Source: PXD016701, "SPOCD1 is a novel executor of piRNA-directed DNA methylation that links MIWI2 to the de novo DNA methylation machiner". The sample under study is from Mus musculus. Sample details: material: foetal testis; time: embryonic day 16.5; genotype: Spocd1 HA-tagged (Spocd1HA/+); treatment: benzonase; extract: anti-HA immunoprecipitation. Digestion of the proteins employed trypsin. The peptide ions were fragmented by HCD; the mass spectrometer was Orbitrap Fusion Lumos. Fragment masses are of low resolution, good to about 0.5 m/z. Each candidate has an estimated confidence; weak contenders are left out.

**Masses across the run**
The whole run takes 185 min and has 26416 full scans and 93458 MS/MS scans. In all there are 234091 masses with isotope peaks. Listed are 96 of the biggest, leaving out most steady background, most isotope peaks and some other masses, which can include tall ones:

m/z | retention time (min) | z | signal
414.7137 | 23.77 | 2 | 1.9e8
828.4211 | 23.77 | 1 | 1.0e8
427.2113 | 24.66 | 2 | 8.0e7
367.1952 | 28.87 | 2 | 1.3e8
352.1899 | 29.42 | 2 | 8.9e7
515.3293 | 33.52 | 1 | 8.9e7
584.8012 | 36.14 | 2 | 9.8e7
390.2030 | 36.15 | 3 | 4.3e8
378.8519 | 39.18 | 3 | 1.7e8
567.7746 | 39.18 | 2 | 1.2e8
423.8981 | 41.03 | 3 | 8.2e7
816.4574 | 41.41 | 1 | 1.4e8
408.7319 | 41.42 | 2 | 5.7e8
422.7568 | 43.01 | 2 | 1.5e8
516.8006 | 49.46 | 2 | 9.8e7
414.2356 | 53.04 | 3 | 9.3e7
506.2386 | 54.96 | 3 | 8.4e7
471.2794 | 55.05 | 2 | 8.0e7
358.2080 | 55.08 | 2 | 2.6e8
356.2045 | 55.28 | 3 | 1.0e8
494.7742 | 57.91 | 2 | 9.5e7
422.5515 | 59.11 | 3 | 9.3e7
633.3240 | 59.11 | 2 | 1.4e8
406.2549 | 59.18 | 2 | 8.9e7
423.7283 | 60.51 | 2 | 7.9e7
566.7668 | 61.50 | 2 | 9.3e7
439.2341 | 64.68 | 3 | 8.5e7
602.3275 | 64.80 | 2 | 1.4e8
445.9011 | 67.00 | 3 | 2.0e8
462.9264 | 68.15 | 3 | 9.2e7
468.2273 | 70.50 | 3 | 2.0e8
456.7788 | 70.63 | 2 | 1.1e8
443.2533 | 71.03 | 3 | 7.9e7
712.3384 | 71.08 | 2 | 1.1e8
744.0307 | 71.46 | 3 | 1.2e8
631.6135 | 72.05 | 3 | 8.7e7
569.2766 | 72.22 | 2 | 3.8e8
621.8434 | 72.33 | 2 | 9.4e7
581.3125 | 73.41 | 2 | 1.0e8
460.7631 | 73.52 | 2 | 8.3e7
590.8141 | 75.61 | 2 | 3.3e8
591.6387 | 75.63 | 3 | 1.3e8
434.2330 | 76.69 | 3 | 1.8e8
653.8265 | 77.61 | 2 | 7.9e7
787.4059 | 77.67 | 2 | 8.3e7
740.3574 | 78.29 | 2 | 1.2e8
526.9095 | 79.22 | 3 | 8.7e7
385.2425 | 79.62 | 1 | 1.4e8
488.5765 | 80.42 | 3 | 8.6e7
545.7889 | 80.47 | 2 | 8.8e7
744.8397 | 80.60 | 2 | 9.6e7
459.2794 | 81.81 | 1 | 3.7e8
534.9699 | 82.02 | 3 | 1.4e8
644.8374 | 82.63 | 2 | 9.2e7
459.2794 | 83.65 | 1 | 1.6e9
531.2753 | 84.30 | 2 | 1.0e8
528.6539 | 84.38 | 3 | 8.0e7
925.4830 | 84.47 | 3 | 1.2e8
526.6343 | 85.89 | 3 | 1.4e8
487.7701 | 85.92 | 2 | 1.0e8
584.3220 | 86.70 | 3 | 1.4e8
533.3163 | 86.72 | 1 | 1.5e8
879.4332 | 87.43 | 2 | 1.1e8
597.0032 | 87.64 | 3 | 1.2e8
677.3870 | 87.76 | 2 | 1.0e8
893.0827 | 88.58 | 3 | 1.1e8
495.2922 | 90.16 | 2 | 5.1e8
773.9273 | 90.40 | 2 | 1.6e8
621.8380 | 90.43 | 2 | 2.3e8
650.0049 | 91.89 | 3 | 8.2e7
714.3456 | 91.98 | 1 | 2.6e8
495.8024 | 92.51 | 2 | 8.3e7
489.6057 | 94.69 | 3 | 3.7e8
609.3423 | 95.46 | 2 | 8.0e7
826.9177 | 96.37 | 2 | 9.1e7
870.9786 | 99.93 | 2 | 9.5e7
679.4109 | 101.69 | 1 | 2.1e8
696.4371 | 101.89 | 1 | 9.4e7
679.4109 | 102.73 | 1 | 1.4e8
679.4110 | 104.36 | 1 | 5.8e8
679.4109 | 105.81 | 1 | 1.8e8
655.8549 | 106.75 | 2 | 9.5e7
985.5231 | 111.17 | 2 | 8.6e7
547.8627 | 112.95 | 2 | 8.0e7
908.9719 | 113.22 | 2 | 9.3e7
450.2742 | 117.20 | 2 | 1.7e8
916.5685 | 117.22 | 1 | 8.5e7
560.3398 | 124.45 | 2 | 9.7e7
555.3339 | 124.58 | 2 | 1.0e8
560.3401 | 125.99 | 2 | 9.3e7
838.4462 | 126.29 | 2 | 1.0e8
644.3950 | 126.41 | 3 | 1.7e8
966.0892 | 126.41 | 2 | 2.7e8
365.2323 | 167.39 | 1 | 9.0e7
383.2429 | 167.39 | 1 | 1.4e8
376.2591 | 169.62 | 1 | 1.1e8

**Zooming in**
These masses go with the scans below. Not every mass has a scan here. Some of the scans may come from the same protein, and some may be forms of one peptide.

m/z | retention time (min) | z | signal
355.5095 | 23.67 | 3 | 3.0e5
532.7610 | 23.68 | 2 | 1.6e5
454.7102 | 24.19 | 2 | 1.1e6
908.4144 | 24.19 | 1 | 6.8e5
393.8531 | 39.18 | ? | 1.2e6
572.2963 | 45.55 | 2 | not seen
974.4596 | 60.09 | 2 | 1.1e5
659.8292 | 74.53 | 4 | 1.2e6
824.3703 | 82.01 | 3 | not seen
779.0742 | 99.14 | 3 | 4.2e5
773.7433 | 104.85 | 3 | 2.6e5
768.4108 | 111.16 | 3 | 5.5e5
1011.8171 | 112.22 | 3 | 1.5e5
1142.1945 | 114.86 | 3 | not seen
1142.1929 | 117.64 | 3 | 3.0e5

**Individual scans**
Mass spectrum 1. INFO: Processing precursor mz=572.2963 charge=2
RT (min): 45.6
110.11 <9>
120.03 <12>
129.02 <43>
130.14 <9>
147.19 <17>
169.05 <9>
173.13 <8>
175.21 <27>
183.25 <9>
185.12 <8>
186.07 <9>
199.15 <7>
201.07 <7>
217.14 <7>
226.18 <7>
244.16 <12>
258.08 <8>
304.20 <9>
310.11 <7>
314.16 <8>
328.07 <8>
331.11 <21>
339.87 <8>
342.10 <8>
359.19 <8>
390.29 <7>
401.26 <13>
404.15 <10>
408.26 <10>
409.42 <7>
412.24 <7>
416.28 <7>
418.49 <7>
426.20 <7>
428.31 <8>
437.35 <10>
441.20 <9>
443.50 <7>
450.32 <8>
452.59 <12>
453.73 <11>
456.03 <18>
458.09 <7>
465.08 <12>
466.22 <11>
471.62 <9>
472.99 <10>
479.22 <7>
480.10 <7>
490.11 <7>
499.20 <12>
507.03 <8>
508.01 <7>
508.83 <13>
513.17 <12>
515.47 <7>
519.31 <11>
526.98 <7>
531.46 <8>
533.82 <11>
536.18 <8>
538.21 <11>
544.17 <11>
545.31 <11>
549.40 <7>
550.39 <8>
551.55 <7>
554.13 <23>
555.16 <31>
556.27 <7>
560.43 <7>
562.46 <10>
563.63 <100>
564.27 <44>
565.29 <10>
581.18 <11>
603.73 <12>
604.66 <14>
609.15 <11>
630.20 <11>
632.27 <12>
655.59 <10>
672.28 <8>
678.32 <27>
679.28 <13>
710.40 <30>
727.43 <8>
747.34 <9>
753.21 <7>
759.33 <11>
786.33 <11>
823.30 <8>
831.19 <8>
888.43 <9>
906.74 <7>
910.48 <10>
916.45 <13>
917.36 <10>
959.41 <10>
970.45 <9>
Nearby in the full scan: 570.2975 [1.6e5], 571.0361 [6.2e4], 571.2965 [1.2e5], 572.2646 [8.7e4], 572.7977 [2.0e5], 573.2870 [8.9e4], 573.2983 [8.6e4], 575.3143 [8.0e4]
Fragment matches:
ion	m/z
parent-H2O^2	563.63
parent-NH3^2	564.27
y1-H2O	129.02
y3	331.11
y1	147.19
y7	916.45
y2	244.16
y7 M+1	917.36
y3-NH3	314.16
y2-H2O	226.18
y4-H2O	412.24
What it could be:
- KVYC[+57.0215]YVSPK (firm)
Protein: Apoptosis-resistant E3 ubiquitin protein ligase 1 (Arel1, Q8CHG5)

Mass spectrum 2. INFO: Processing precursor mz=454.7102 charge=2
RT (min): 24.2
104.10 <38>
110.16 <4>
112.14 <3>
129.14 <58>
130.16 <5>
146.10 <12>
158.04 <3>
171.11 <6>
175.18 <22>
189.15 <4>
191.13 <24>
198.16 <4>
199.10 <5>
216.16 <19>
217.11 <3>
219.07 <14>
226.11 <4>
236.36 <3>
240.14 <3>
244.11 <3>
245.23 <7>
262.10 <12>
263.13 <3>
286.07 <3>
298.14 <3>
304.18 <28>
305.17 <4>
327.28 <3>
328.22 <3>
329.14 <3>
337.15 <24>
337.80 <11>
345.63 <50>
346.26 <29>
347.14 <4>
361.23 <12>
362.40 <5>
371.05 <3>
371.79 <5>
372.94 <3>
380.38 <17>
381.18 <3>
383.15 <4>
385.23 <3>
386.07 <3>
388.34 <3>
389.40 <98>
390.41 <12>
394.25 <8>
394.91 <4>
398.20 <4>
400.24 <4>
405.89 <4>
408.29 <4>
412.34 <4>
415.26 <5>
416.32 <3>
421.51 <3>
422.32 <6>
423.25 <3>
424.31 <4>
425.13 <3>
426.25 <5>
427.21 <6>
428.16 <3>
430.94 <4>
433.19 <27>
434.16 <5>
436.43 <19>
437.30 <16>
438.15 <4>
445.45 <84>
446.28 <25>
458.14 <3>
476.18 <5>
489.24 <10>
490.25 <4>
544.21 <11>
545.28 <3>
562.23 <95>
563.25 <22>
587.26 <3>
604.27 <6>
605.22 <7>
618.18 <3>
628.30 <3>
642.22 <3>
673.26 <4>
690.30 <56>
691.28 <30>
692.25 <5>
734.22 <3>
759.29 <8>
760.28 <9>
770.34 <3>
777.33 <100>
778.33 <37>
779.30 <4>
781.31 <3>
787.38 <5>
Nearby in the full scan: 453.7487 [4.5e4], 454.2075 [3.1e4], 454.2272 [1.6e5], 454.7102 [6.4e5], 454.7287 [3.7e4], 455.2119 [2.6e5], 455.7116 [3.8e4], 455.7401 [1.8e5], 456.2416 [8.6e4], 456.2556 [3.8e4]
Fragment matches:
ion	m/z
y6	777.33
y6^2	389.40
y4	562.23
parent-H2O^2	445.45
y5	690.30
y5^2	345.63
y6 M+1	778.33
y5 M+1	691.28
y2	304.18
y3	433.19
a2	191.13
y4 M+1	563.25
y1	175.18
b2	219.07
y4-H2O	544.21
b5	605.22
y3 M+1	434.16
b4	476.18
y5-NH3	673.26
y1-NH3	158.04
b6	734.22
b5-H2O	587.26
What it could be:
- MSKEEER (firm)
Protein: Nuclear factor 1 A-type (Nfia, Q02780)

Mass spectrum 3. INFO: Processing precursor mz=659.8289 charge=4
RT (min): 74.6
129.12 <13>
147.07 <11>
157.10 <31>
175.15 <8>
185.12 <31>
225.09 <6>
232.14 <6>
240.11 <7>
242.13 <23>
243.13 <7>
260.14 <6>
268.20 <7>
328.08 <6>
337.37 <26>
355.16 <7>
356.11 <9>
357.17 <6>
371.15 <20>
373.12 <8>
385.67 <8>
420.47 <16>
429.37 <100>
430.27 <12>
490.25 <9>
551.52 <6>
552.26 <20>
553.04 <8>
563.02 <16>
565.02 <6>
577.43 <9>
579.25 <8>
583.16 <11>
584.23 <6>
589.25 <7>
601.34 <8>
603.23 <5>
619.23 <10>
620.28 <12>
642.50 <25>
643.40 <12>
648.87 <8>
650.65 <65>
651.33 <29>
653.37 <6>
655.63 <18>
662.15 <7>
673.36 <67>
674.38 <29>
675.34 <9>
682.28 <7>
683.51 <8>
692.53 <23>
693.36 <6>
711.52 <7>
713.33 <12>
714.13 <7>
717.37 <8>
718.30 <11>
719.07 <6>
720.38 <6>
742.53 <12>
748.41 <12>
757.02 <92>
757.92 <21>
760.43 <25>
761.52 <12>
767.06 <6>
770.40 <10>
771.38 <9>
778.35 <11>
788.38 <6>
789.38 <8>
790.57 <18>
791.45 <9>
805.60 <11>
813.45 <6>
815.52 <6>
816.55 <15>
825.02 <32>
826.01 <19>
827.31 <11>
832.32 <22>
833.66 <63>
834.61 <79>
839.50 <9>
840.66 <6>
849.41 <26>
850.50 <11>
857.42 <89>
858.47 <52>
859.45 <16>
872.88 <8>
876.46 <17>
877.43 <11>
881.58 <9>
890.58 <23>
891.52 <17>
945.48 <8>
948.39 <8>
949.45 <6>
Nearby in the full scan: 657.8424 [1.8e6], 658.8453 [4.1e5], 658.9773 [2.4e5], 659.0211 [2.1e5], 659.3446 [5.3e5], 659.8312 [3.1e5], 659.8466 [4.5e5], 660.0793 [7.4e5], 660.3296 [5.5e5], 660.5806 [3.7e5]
Fragment matches:
ion	m/z
y8^2	429.37
b15^2	757.02
y8	857.42
y6	673.36
y18^3	650.65
b17^2	833.66
y8 M+1	858.47
a2	157.10
b2	185.12
y6 M+1	674.38
y6^2	337.37
y7	760.43
b3	242.13
b18^2	890.58
b14^2	692.53
b10	832.32
parent-H2O^4	655.63
y11^2	563.02
y1-H2O	129.12
y7 M+1	761.52
y1	147.07
b16^2	805.60
y8-H2O	839.50
b7	601.34
y8-H2O M+1	840.66
What it could be:
- SPGSGSQSSGWHEVEPGLPSPSTLKK (firm)
Protein: Nuclear factor 1 A-type (Nfia, Q02780)

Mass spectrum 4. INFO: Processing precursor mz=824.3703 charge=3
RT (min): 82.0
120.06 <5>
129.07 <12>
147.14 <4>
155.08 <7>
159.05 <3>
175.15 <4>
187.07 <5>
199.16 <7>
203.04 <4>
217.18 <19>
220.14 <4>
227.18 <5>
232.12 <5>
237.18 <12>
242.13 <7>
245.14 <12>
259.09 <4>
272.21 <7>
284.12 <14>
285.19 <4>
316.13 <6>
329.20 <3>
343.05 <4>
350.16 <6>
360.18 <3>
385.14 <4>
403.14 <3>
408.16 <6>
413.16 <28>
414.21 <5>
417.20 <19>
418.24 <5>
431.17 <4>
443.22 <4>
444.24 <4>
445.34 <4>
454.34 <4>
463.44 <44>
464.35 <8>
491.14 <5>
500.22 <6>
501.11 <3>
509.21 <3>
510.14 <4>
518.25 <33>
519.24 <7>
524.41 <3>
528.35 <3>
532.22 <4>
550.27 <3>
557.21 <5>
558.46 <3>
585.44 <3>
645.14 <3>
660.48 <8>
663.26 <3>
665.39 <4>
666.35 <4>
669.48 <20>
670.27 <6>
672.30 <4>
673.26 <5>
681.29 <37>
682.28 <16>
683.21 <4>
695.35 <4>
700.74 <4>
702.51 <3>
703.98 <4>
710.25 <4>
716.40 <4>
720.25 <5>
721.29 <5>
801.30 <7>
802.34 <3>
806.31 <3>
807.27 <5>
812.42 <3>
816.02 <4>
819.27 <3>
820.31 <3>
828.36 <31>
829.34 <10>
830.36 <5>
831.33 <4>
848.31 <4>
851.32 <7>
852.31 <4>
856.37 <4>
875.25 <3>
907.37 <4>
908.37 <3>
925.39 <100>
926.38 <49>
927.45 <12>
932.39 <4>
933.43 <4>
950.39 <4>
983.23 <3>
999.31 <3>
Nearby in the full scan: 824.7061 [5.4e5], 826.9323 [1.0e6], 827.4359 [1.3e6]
Fragment matches:
ion	m/z
y8	925.39
y8 M+1	926.38
y8^2	463.44
y6	681.29
y5	518.25
y7	828.36
y12^2	669.48
y4	417.20
y6 M+1	682.28
y7 M+1	829.34
y12-H2O^2	660.48
y5 M+1	519.24
b7	801.30
b2	242.13
y5-H2O	500.22
Imm-F	120.06
b5	557.21
y4 M+1	418.24
y2	232.12
y1	175.15
y8-H2O	907.37
b8	932.39
b6	672.30
b7 M+1	802.34
y3	360.18
b3	329.20
y6-H2O	663.26
What it could be:
- LKSVEDEMDSPGEEPFYTGQGR (firm)
Protein: Nuclear factor 1 A-type (Nfia, Q02780)

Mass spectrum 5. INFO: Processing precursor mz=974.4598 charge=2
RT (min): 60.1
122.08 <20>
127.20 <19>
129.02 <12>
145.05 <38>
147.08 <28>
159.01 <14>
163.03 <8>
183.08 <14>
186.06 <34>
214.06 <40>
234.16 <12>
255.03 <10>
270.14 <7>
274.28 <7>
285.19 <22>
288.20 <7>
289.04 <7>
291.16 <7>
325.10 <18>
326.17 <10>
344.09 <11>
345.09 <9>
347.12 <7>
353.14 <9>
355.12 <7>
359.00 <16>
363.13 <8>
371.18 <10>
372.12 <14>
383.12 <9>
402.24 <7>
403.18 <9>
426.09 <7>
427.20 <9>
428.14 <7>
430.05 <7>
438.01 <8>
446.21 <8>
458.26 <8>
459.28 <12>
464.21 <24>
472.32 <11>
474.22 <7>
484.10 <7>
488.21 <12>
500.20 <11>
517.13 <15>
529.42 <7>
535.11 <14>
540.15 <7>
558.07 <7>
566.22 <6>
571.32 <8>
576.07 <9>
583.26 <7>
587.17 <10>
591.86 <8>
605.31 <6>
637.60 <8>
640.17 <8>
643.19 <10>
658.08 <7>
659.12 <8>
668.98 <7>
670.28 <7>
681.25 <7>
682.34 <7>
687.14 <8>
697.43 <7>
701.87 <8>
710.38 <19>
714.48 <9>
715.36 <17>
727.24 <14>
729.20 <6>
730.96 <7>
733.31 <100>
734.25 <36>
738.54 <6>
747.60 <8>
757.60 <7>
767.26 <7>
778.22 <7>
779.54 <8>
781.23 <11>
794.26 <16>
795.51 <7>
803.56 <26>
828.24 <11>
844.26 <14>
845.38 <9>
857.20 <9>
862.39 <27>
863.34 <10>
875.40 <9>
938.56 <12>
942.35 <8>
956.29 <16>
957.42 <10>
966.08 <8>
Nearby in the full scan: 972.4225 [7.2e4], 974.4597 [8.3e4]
Fragment matches:
ion	m/z
y7	733.31
b2	214.06
y7 M+1	734.25
a2	186.06
y1	147.08
y8	862.39
y4	464.21
b3	285.19
y7-H2O or y14-H2O^2	715.36
b8-NH3	727.24
b4	372.12
y5	535.11
y9^2	488.21
y2	234.16
y1-H2O	129.02
y8 M+1	863.34
y3	363.13
y4-H2O	446.21
b7-NH3	670.28
b4-NH3	355.12
b6	558.07
b6-H2O	540.15
b5-NH3	484.10
What it could be:
- NVASEGEGQTLEPTATESK (firm)
Protein: Zinc finger transcription factor Trps1 (Trps1, Q925H1)

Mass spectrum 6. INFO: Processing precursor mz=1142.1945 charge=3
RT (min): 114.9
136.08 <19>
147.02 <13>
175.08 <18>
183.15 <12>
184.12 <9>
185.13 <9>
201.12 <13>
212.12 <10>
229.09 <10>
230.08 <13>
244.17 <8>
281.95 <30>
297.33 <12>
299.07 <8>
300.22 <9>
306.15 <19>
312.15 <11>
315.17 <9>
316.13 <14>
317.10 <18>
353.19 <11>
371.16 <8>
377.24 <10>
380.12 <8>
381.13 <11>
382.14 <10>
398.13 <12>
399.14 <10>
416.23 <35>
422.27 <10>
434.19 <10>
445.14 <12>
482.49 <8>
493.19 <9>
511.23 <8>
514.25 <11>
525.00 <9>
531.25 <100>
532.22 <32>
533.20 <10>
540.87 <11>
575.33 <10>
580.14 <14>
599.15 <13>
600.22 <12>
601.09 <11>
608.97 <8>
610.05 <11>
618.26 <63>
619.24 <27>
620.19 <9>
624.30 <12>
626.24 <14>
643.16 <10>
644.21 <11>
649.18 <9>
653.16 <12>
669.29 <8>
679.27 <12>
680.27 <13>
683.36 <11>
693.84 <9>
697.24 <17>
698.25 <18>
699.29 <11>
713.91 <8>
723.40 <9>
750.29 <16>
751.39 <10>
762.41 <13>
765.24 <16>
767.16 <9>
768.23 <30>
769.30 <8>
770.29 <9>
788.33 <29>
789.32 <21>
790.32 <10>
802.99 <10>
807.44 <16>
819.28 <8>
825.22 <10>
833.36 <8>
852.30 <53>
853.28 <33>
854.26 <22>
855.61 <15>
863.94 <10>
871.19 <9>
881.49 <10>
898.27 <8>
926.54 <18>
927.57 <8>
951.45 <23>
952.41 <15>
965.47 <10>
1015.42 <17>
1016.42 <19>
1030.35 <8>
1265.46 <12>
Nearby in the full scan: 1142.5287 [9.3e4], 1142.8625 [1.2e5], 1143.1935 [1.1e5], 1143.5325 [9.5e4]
Fragment matches:
ion	m/z
y5	531.25
y6	618.26
y8	852.30
b4	416.23
y8 M+1	853.28
y5 M+1	532.22
y6 M+1	619.24
y2	306.15
Imm-Y	136.08
b10	926.54
y1	175.08
y9	1015.42
y7	765.24
b9-H2O	807.44
b6	626.24
b4-H2O	398.13
y11	1265.46
y5-NH3	514.25
y3	377.24
y4	434.19
b11-H2O	965.47
b3	315.17
b10 M+1	927.57
What it could be:
- VSQTPIAAGTGPNFSLSDLESSSYYSM[+15.9949]SPGAMR (firm)
Protein: Nuclear factor 1 A-type (Nfia, Q02780)

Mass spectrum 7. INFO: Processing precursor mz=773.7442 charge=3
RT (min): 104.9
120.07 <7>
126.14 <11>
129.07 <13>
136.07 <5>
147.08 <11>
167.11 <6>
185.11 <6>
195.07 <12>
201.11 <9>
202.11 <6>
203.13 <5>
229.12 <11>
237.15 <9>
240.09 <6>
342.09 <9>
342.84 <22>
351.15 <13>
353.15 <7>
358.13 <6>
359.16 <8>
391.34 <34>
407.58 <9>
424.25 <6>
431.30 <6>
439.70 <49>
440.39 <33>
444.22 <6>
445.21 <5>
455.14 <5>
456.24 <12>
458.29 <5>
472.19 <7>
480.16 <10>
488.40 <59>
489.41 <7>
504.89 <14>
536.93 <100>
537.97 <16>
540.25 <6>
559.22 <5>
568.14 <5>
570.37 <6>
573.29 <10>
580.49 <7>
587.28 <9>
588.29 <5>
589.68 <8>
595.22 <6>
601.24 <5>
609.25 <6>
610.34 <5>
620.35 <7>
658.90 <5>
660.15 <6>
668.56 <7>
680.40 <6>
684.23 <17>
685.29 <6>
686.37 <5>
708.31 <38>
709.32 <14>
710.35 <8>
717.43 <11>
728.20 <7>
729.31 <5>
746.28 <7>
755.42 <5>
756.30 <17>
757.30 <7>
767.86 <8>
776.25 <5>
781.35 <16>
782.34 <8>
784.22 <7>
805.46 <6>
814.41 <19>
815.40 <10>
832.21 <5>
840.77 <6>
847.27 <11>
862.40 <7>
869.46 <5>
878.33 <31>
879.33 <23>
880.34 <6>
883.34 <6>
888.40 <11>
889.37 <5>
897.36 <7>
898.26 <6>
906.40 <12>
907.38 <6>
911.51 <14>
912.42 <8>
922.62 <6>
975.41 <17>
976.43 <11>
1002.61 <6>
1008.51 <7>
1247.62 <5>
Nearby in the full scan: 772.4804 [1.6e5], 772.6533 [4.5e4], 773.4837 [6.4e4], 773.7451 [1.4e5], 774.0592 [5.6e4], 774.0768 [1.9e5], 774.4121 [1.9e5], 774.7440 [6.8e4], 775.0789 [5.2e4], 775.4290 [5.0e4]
Fragment matches:
ion	m/z
y10^2	536.93
y9^2	488.40
y8^2	439.70
b6	708.31
y7^2	391.34
y8	878.33
y6^2	342.84
y6	684.23
y9	975.41
y7	781.35
b6 M+1	709.32
b3	351.15
b8	906.40
b8-H2O	888.40
y9 M+1	976.43
y2-NH3	229.12
b2	237.15
y5	587.28
parent-H2O^3	767.86
y7 M+1	782.34
Imm-F	120.07
y4-H2O	472.19
b8 M+1	907.38
y6 M+1	685.29
b7	805.46
b5	595.22
y12^2	658.90
b11	1247.62
What it could be:
- VHNPFLPTPMLPPPPPPPM[+15.9949]AR (firm)
Protein: Nuclear factor 1 A-type (Nfia, Q02780)

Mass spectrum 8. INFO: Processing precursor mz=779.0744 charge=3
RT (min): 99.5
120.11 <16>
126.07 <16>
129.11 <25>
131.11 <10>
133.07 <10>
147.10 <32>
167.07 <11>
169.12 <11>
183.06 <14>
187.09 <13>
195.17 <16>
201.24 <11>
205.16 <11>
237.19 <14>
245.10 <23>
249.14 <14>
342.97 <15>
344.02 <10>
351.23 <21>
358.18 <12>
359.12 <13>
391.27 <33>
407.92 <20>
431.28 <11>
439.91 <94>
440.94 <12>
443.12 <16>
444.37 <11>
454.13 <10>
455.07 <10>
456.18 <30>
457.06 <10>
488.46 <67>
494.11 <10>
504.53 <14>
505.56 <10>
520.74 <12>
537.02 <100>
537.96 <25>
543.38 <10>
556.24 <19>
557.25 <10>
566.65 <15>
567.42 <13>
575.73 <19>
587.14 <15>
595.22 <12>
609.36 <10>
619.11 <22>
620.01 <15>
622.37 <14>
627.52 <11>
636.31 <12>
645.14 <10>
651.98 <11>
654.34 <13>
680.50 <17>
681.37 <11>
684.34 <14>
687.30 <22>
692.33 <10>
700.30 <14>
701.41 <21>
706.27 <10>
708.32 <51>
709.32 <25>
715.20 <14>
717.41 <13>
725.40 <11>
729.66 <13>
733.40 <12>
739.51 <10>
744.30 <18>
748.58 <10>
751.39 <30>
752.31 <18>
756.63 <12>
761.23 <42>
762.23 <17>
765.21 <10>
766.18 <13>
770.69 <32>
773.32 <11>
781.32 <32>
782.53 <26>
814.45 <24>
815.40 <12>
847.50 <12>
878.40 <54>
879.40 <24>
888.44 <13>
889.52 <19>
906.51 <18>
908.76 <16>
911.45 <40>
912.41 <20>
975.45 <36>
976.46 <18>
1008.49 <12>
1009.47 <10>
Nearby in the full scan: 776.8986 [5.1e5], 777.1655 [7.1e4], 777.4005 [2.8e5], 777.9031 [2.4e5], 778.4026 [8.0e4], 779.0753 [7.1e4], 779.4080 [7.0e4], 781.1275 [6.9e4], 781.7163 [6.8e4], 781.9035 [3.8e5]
Compared with scan 7, this peptide measures about 15.99 Da heavier. Recurring here: that scan's y6, y7, y7^2, y8, y8^2, y9, y9^2 and y10^2.
Fragment matches:
ion	m/z
y10^2	537.02
y8^2	439.91
y9^2	488.46
y8	878.40
b6	708.32
y9	975.45
y7^2	391.27
y7	781.32
b6 M+1	709.32
y8 M+1	879.40
y15^2	814.45
b10^2	575.73
b8	906.51
y9 M+1	976.46
Imm-F	120.11
y6	684.34
b8-H2O	888.44
b5	595.22
What it could be:
- VHNPFLPTPM[+15.9949]LPPPPPPPM[+15.9949]AR (firm)
Protein: Nuclear factor 1 A-type (Nfia, Q02780)

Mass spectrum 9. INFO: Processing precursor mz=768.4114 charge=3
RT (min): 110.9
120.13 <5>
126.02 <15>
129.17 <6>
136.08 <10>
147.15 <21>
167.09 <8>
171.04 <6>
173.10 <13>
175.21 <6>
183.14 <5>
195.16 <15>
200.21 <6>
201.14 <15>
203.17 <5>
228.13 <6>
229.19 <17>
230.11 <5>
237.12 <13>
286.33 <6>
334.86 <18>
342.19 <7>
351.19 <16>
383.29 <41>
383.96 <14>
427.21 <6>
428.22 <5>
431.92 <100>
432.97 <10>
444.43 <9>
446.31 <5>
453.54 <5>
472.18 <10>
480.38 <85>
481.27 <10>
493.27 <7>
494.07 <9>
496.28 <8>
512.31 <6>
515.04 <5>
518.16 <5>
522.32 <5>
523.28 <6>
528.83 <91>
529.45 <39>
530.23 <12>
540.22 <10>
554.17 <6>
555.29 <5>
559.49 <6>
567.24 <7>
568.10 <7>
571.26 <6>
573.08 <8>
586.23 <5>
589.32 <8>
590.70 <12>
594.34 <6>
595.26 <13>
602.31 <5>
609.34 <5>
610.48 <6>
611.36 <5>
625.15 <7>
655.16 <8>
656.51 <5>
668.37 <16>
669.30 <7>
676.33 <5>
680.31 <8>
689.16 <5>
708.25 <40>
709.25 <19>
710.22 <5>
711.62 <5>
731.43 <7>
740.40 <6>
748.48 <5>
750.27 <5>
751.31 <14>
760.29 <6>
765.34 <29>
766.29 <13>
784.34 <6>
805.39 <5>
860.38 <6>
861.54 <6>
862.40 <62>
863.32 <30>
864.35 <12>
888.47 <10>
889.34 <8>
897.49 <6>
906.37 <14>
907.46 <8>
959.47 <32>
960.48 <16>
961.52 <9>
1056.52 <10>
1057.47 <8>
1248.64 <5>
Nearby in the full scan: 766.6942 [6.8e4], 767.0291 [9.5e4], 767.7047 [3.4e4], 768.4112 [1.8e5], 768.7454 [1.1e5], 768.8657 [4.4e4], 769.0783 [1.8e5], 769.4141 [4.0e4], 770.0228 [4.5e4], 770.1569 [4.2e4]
Relative to scan 7, this peptide measures about 16.00 Da lighter. Shared peaks include that scan's b2, b3, b5, b6, b7 and b8. Shifted by that mass, divided by the ion's charge: that scan's y5 to 571.26, y6 to 668.37, y6^2 to 334.86, y7 to 765.34, y7^2 to 383.29.
Fragment matches:
ion	m/z
y8^2	431.92
y10^2	528.83
y9^2	480.38
y8	862.40
y7^2	383.29
b6	708.25
y9	959.47
y8 M+1	863.32
y7	765.34
b6 M+1	709.25
y6^2	334.86
y9 M+1	960.48
y6	668.37
b3	351.19
b8	906.37
b2	237.12
y7 M+1	766.29
b5	595.26
b8-H2O	888.47
y10	1056.52
b8 M+1	907.46
y10 M+1	1057.47
y6 M+1	669.30
y1	175.21
y5	571.26
y2-H2O	228.13
Imm-F	120.13
b7	805.39
What it could be:
- VHNPFLPTPMLPPPPPPPMAR (firm)
Protein: Nuclear factor 1 A-type (Nfia, Q02780)

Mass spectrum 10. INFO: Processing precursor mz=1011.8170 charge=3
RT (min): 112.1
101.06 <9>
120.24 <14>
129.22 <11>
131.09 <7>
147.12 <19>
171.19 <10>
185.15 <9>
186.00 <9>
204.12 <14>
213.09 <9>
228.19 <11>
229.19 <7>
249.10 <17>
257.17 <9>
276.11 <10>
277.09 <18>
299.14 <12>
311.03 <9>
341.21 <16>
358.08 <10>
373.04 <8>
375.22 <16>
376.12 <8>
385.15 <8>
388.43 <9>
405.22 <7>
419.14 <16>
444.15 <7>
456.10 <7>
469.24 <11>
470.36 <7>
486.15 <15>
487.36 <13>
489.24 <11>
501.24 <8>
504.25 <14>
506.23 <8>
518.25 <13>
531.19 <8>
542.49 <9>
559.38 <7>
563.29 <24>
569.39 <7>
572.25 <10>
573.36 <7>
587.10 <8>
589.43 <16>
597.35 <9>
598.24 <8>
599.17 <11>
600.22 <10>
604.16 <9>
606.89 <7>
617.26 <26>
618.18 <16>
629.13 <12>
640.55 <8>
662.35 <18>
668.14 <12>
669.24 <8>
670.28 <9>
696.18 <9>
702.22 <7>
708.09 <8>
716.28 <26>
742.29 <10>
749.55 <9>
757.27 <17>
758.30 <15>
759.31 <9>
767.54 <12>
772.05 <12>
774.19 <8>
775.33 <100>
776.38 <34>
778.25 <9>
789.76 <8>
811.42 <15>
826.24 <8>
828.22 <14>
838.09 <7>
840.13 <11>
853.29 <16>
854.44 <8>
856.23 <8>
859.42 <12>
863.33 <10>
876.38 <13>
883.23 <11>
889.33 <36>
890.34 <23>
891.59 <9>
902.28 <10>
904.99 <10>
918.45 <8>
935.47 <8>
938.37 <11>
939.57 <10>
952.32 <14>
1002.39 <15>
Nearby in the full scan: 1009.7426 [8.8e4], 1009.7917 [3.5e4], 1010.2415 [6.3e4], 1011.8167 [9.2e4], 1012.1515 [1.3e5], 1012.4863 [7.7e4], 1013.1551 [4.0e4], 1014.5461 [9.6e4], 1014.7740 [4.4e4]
Fragment matches:
ion	m/z
y8	775.33
y9	889.33
y8 M+1	776.38
b5	617.26
b6	716.28
y6	563.29
y9 M+1	890.34
y1	147.12
b2	277.09
a2	249.10
y4	419.14
y10	1002.39
b4	504.25
y2	204.12
b7	876.38
b7-NH3	859.42
y5-NH3	489.24
y5	506.23
What it could be:
- EFVQLVC[+57.0215]PDAGQQAGQVGFLNPN[+0.9840]GSSQGK (good)
Protein: Nuclear factor 1 A-type (Nfia, Q02780)

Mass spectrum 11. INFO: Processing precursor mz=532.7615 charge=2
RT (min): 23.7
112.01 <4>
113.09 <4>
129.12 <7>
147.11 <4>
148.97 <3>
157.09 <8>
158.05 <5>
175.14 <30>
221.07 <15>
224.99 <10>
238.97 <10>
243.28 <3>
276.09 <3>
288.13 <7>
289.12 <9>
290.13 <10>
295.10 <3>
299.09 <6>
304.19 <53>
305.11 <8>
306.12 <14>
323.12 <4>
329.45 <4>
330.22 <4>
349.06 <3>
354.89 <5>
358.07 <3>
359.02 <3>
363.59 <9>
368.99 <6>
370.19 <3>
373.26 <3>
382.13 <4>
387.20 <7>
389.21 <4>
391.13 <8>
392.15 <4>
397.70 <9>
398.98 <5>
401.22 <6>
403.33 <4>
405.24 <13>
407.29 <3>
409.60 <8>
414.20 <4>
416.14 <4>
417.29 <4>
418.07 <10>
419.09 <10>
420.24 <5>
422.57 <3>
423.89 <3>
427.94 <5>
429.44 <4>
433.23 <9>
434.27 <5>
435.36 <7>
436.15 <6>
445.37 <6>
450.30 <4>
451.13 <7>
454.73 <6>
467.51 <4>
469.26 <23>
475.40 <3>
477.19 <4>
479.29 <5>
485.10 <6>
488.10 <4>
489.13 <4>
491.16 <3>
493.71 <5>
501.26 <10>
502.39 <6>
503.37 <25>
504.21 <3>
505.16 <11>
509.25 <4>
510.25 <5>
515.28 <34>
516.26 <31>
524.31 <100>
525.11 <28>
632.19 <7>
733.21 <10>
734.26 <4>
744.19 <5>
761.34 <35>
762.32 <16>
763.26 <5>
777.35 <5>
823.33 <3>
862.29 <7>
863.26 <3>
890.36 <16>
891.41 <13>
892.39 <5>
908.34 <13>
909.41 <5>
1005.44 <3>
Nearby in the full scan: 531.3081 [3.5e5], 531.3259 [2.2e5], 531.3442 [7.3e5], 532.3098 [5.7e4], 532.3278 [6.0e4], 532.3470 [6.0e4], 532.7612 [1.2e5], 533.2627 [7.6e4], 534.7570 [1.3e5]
Relative to scan 2, this peptide measures about 156.10 Da heavier. The peaks in common include scan 2's y1, y2, y3 and y6. Shifted by that mass: scan 2's b5 to 761.34 (b6 here), b6 to 890.36 (b7 here).
Fragment matches:
ion	m/z
y2	304.19
b6	761.34
y1	175.14
b4	503.37
b7	890.36
b6 M+1	762.32
y7	908.34
y3	433.23
y1-H2O	157.09
a1	129.12
b2	288.13
y6	777.35
y7 M+1	909.41
b4 M+1	504.21
What it could be:
- RMSKEEER (firm)
Protein: Nuclear factor 1 A-type (Nfia, Q02780)

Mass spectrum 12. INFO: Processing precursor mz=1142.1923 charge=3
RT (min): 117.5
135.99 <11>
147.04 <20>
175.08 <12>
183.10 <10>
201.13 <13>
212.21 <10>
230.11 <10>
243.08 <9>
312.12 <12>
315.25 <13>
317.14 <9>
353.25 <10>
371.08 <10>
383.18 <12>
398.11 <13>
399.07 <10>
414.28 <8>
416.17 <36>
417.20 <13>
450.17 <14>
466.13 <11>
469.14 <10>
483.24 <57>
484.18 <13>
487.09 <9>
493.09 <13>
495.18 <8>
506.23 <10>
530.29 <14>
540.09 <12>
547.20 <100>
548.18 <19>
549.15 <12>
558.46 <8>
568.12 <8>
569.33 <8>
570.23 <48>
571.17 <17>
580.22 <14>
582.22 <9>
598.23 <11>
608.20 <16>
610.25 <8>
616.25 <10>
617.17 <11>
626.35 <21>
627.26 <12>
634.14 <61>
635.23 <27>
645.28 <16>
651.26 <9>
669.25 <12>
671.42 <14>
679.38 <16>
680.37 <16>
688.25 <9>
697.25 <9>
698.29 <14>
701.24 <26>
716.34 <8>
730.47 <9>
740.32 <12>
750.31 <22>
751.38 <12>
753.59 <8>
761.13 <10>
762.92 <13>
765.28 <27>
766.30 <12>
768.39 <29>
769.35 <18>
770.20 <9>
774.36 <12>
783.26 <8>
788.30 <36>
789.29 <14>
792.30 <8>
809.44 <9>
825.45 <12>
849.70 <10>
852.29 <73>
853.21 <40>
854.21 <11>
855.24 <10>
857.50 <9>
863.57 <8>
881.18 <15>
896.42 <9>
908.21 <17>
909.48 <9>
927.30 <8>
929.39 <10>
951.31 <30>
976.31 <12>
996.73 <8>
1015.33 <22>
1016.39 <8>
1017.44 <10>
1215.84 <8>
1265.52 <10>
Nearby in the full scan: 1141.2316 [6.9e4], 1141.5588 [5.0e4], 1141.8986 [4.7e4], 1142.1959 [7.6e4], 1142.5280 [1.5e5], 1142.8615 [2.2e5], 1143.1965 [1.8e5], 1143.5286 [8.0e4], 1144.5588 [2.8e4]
Same precursor as scan 6, but 3 min later. A modification may sit on another residue here, which would move the fragments between the two sites. The peaks in common include scan 6's b4, b6, y1, y7, y8, y9 and y11.
Fragment matches:
ion	m/z
y5	547.20
y8	852.29
y6	634.14
y8 M+1	853.21
b4	416.17
b8	768.39
y7	765.28
y6 M+1	635.23
b8-H2O	750.31
y9	1015.33
b6	626.35
y5 M+1	548.18
b8 M+1	769.35
y4	450.17
b4-H2O	398.11
b4 M+1	417.20
y1	175.08
b9	825.45
y7 M+1	766.30
y6-NH3	617.17
Imm-Y	135.99
y11	1265.52
y6-H2O	616.25
b7	697.25
b5-H2O	495.18
y9 M+1	1016.39
What it could be:
- VSQTPIAAGTGPNFSLSDLESSSYYSMSPGAM[+15.9949]R (good)
Protein: Nuclear factor 1 A-type (Nfia, Q02780)

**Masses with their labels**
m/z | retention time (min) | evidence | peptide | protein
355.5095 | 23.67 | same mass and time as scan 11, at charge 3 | RMSKEEER | Nfia
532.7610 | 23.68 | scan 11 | RMSKEEER | Nfia
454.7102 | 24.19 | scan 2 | MSKEEER | Nfia
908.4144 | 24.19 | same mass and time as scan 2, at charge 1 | MSKEEER | Nfia
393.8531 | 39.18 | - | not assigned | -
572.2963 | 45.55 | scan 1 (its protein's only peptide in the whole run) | KVYC[+57.0215]YVSPK | Arel1 (rests on one peptide)
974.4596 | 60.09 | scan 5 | NVASEGEGQTLEPTATESK | Trps1
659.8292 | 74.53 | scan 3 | SPGSGSQSSGWHEVEPGLPSPSTLKK | Nfia
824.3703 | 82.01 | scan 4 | LKSVEDEMDSPGEEPFYTGQGR | Nfia
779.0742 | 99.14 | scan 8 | VHNPFLPTPM[+15.9949]LPPPPPPPM[+15.9949]AR | Nfia
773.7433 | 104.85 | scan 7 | VHNPFLPTPMLPPPPPPPM[+15.9949]AR | Nfia
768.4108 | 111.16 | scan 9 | VHNPFLPTPMLPPPPPPPMAR | Nfia
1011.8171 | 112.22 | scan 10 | EFVQLVC[+57.0215]PDAGQQAGQVGFLNPN[+0.9840]GSSQGK | Nfia
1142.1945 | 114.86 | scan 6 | VSQTPIAAGTGPNFSLSDLESSSYYSM[+15.9949]SPGAMR | Nfia
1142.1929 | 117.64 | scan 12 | VSQTPIAAGTGPNFSLSDLESSSYYSMSPGAM[+15.9949]R | Nfia

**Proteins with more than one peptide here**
- Scans 2, 3, 4, 6, 7, 8, 9, 10, 11 and 12: 7 peptides of Nuclear factor 1 A-type (Nfia, Q02780). These scans cover residues 70-77, 254-286, 301-348 and 421-470 of its 532 residues.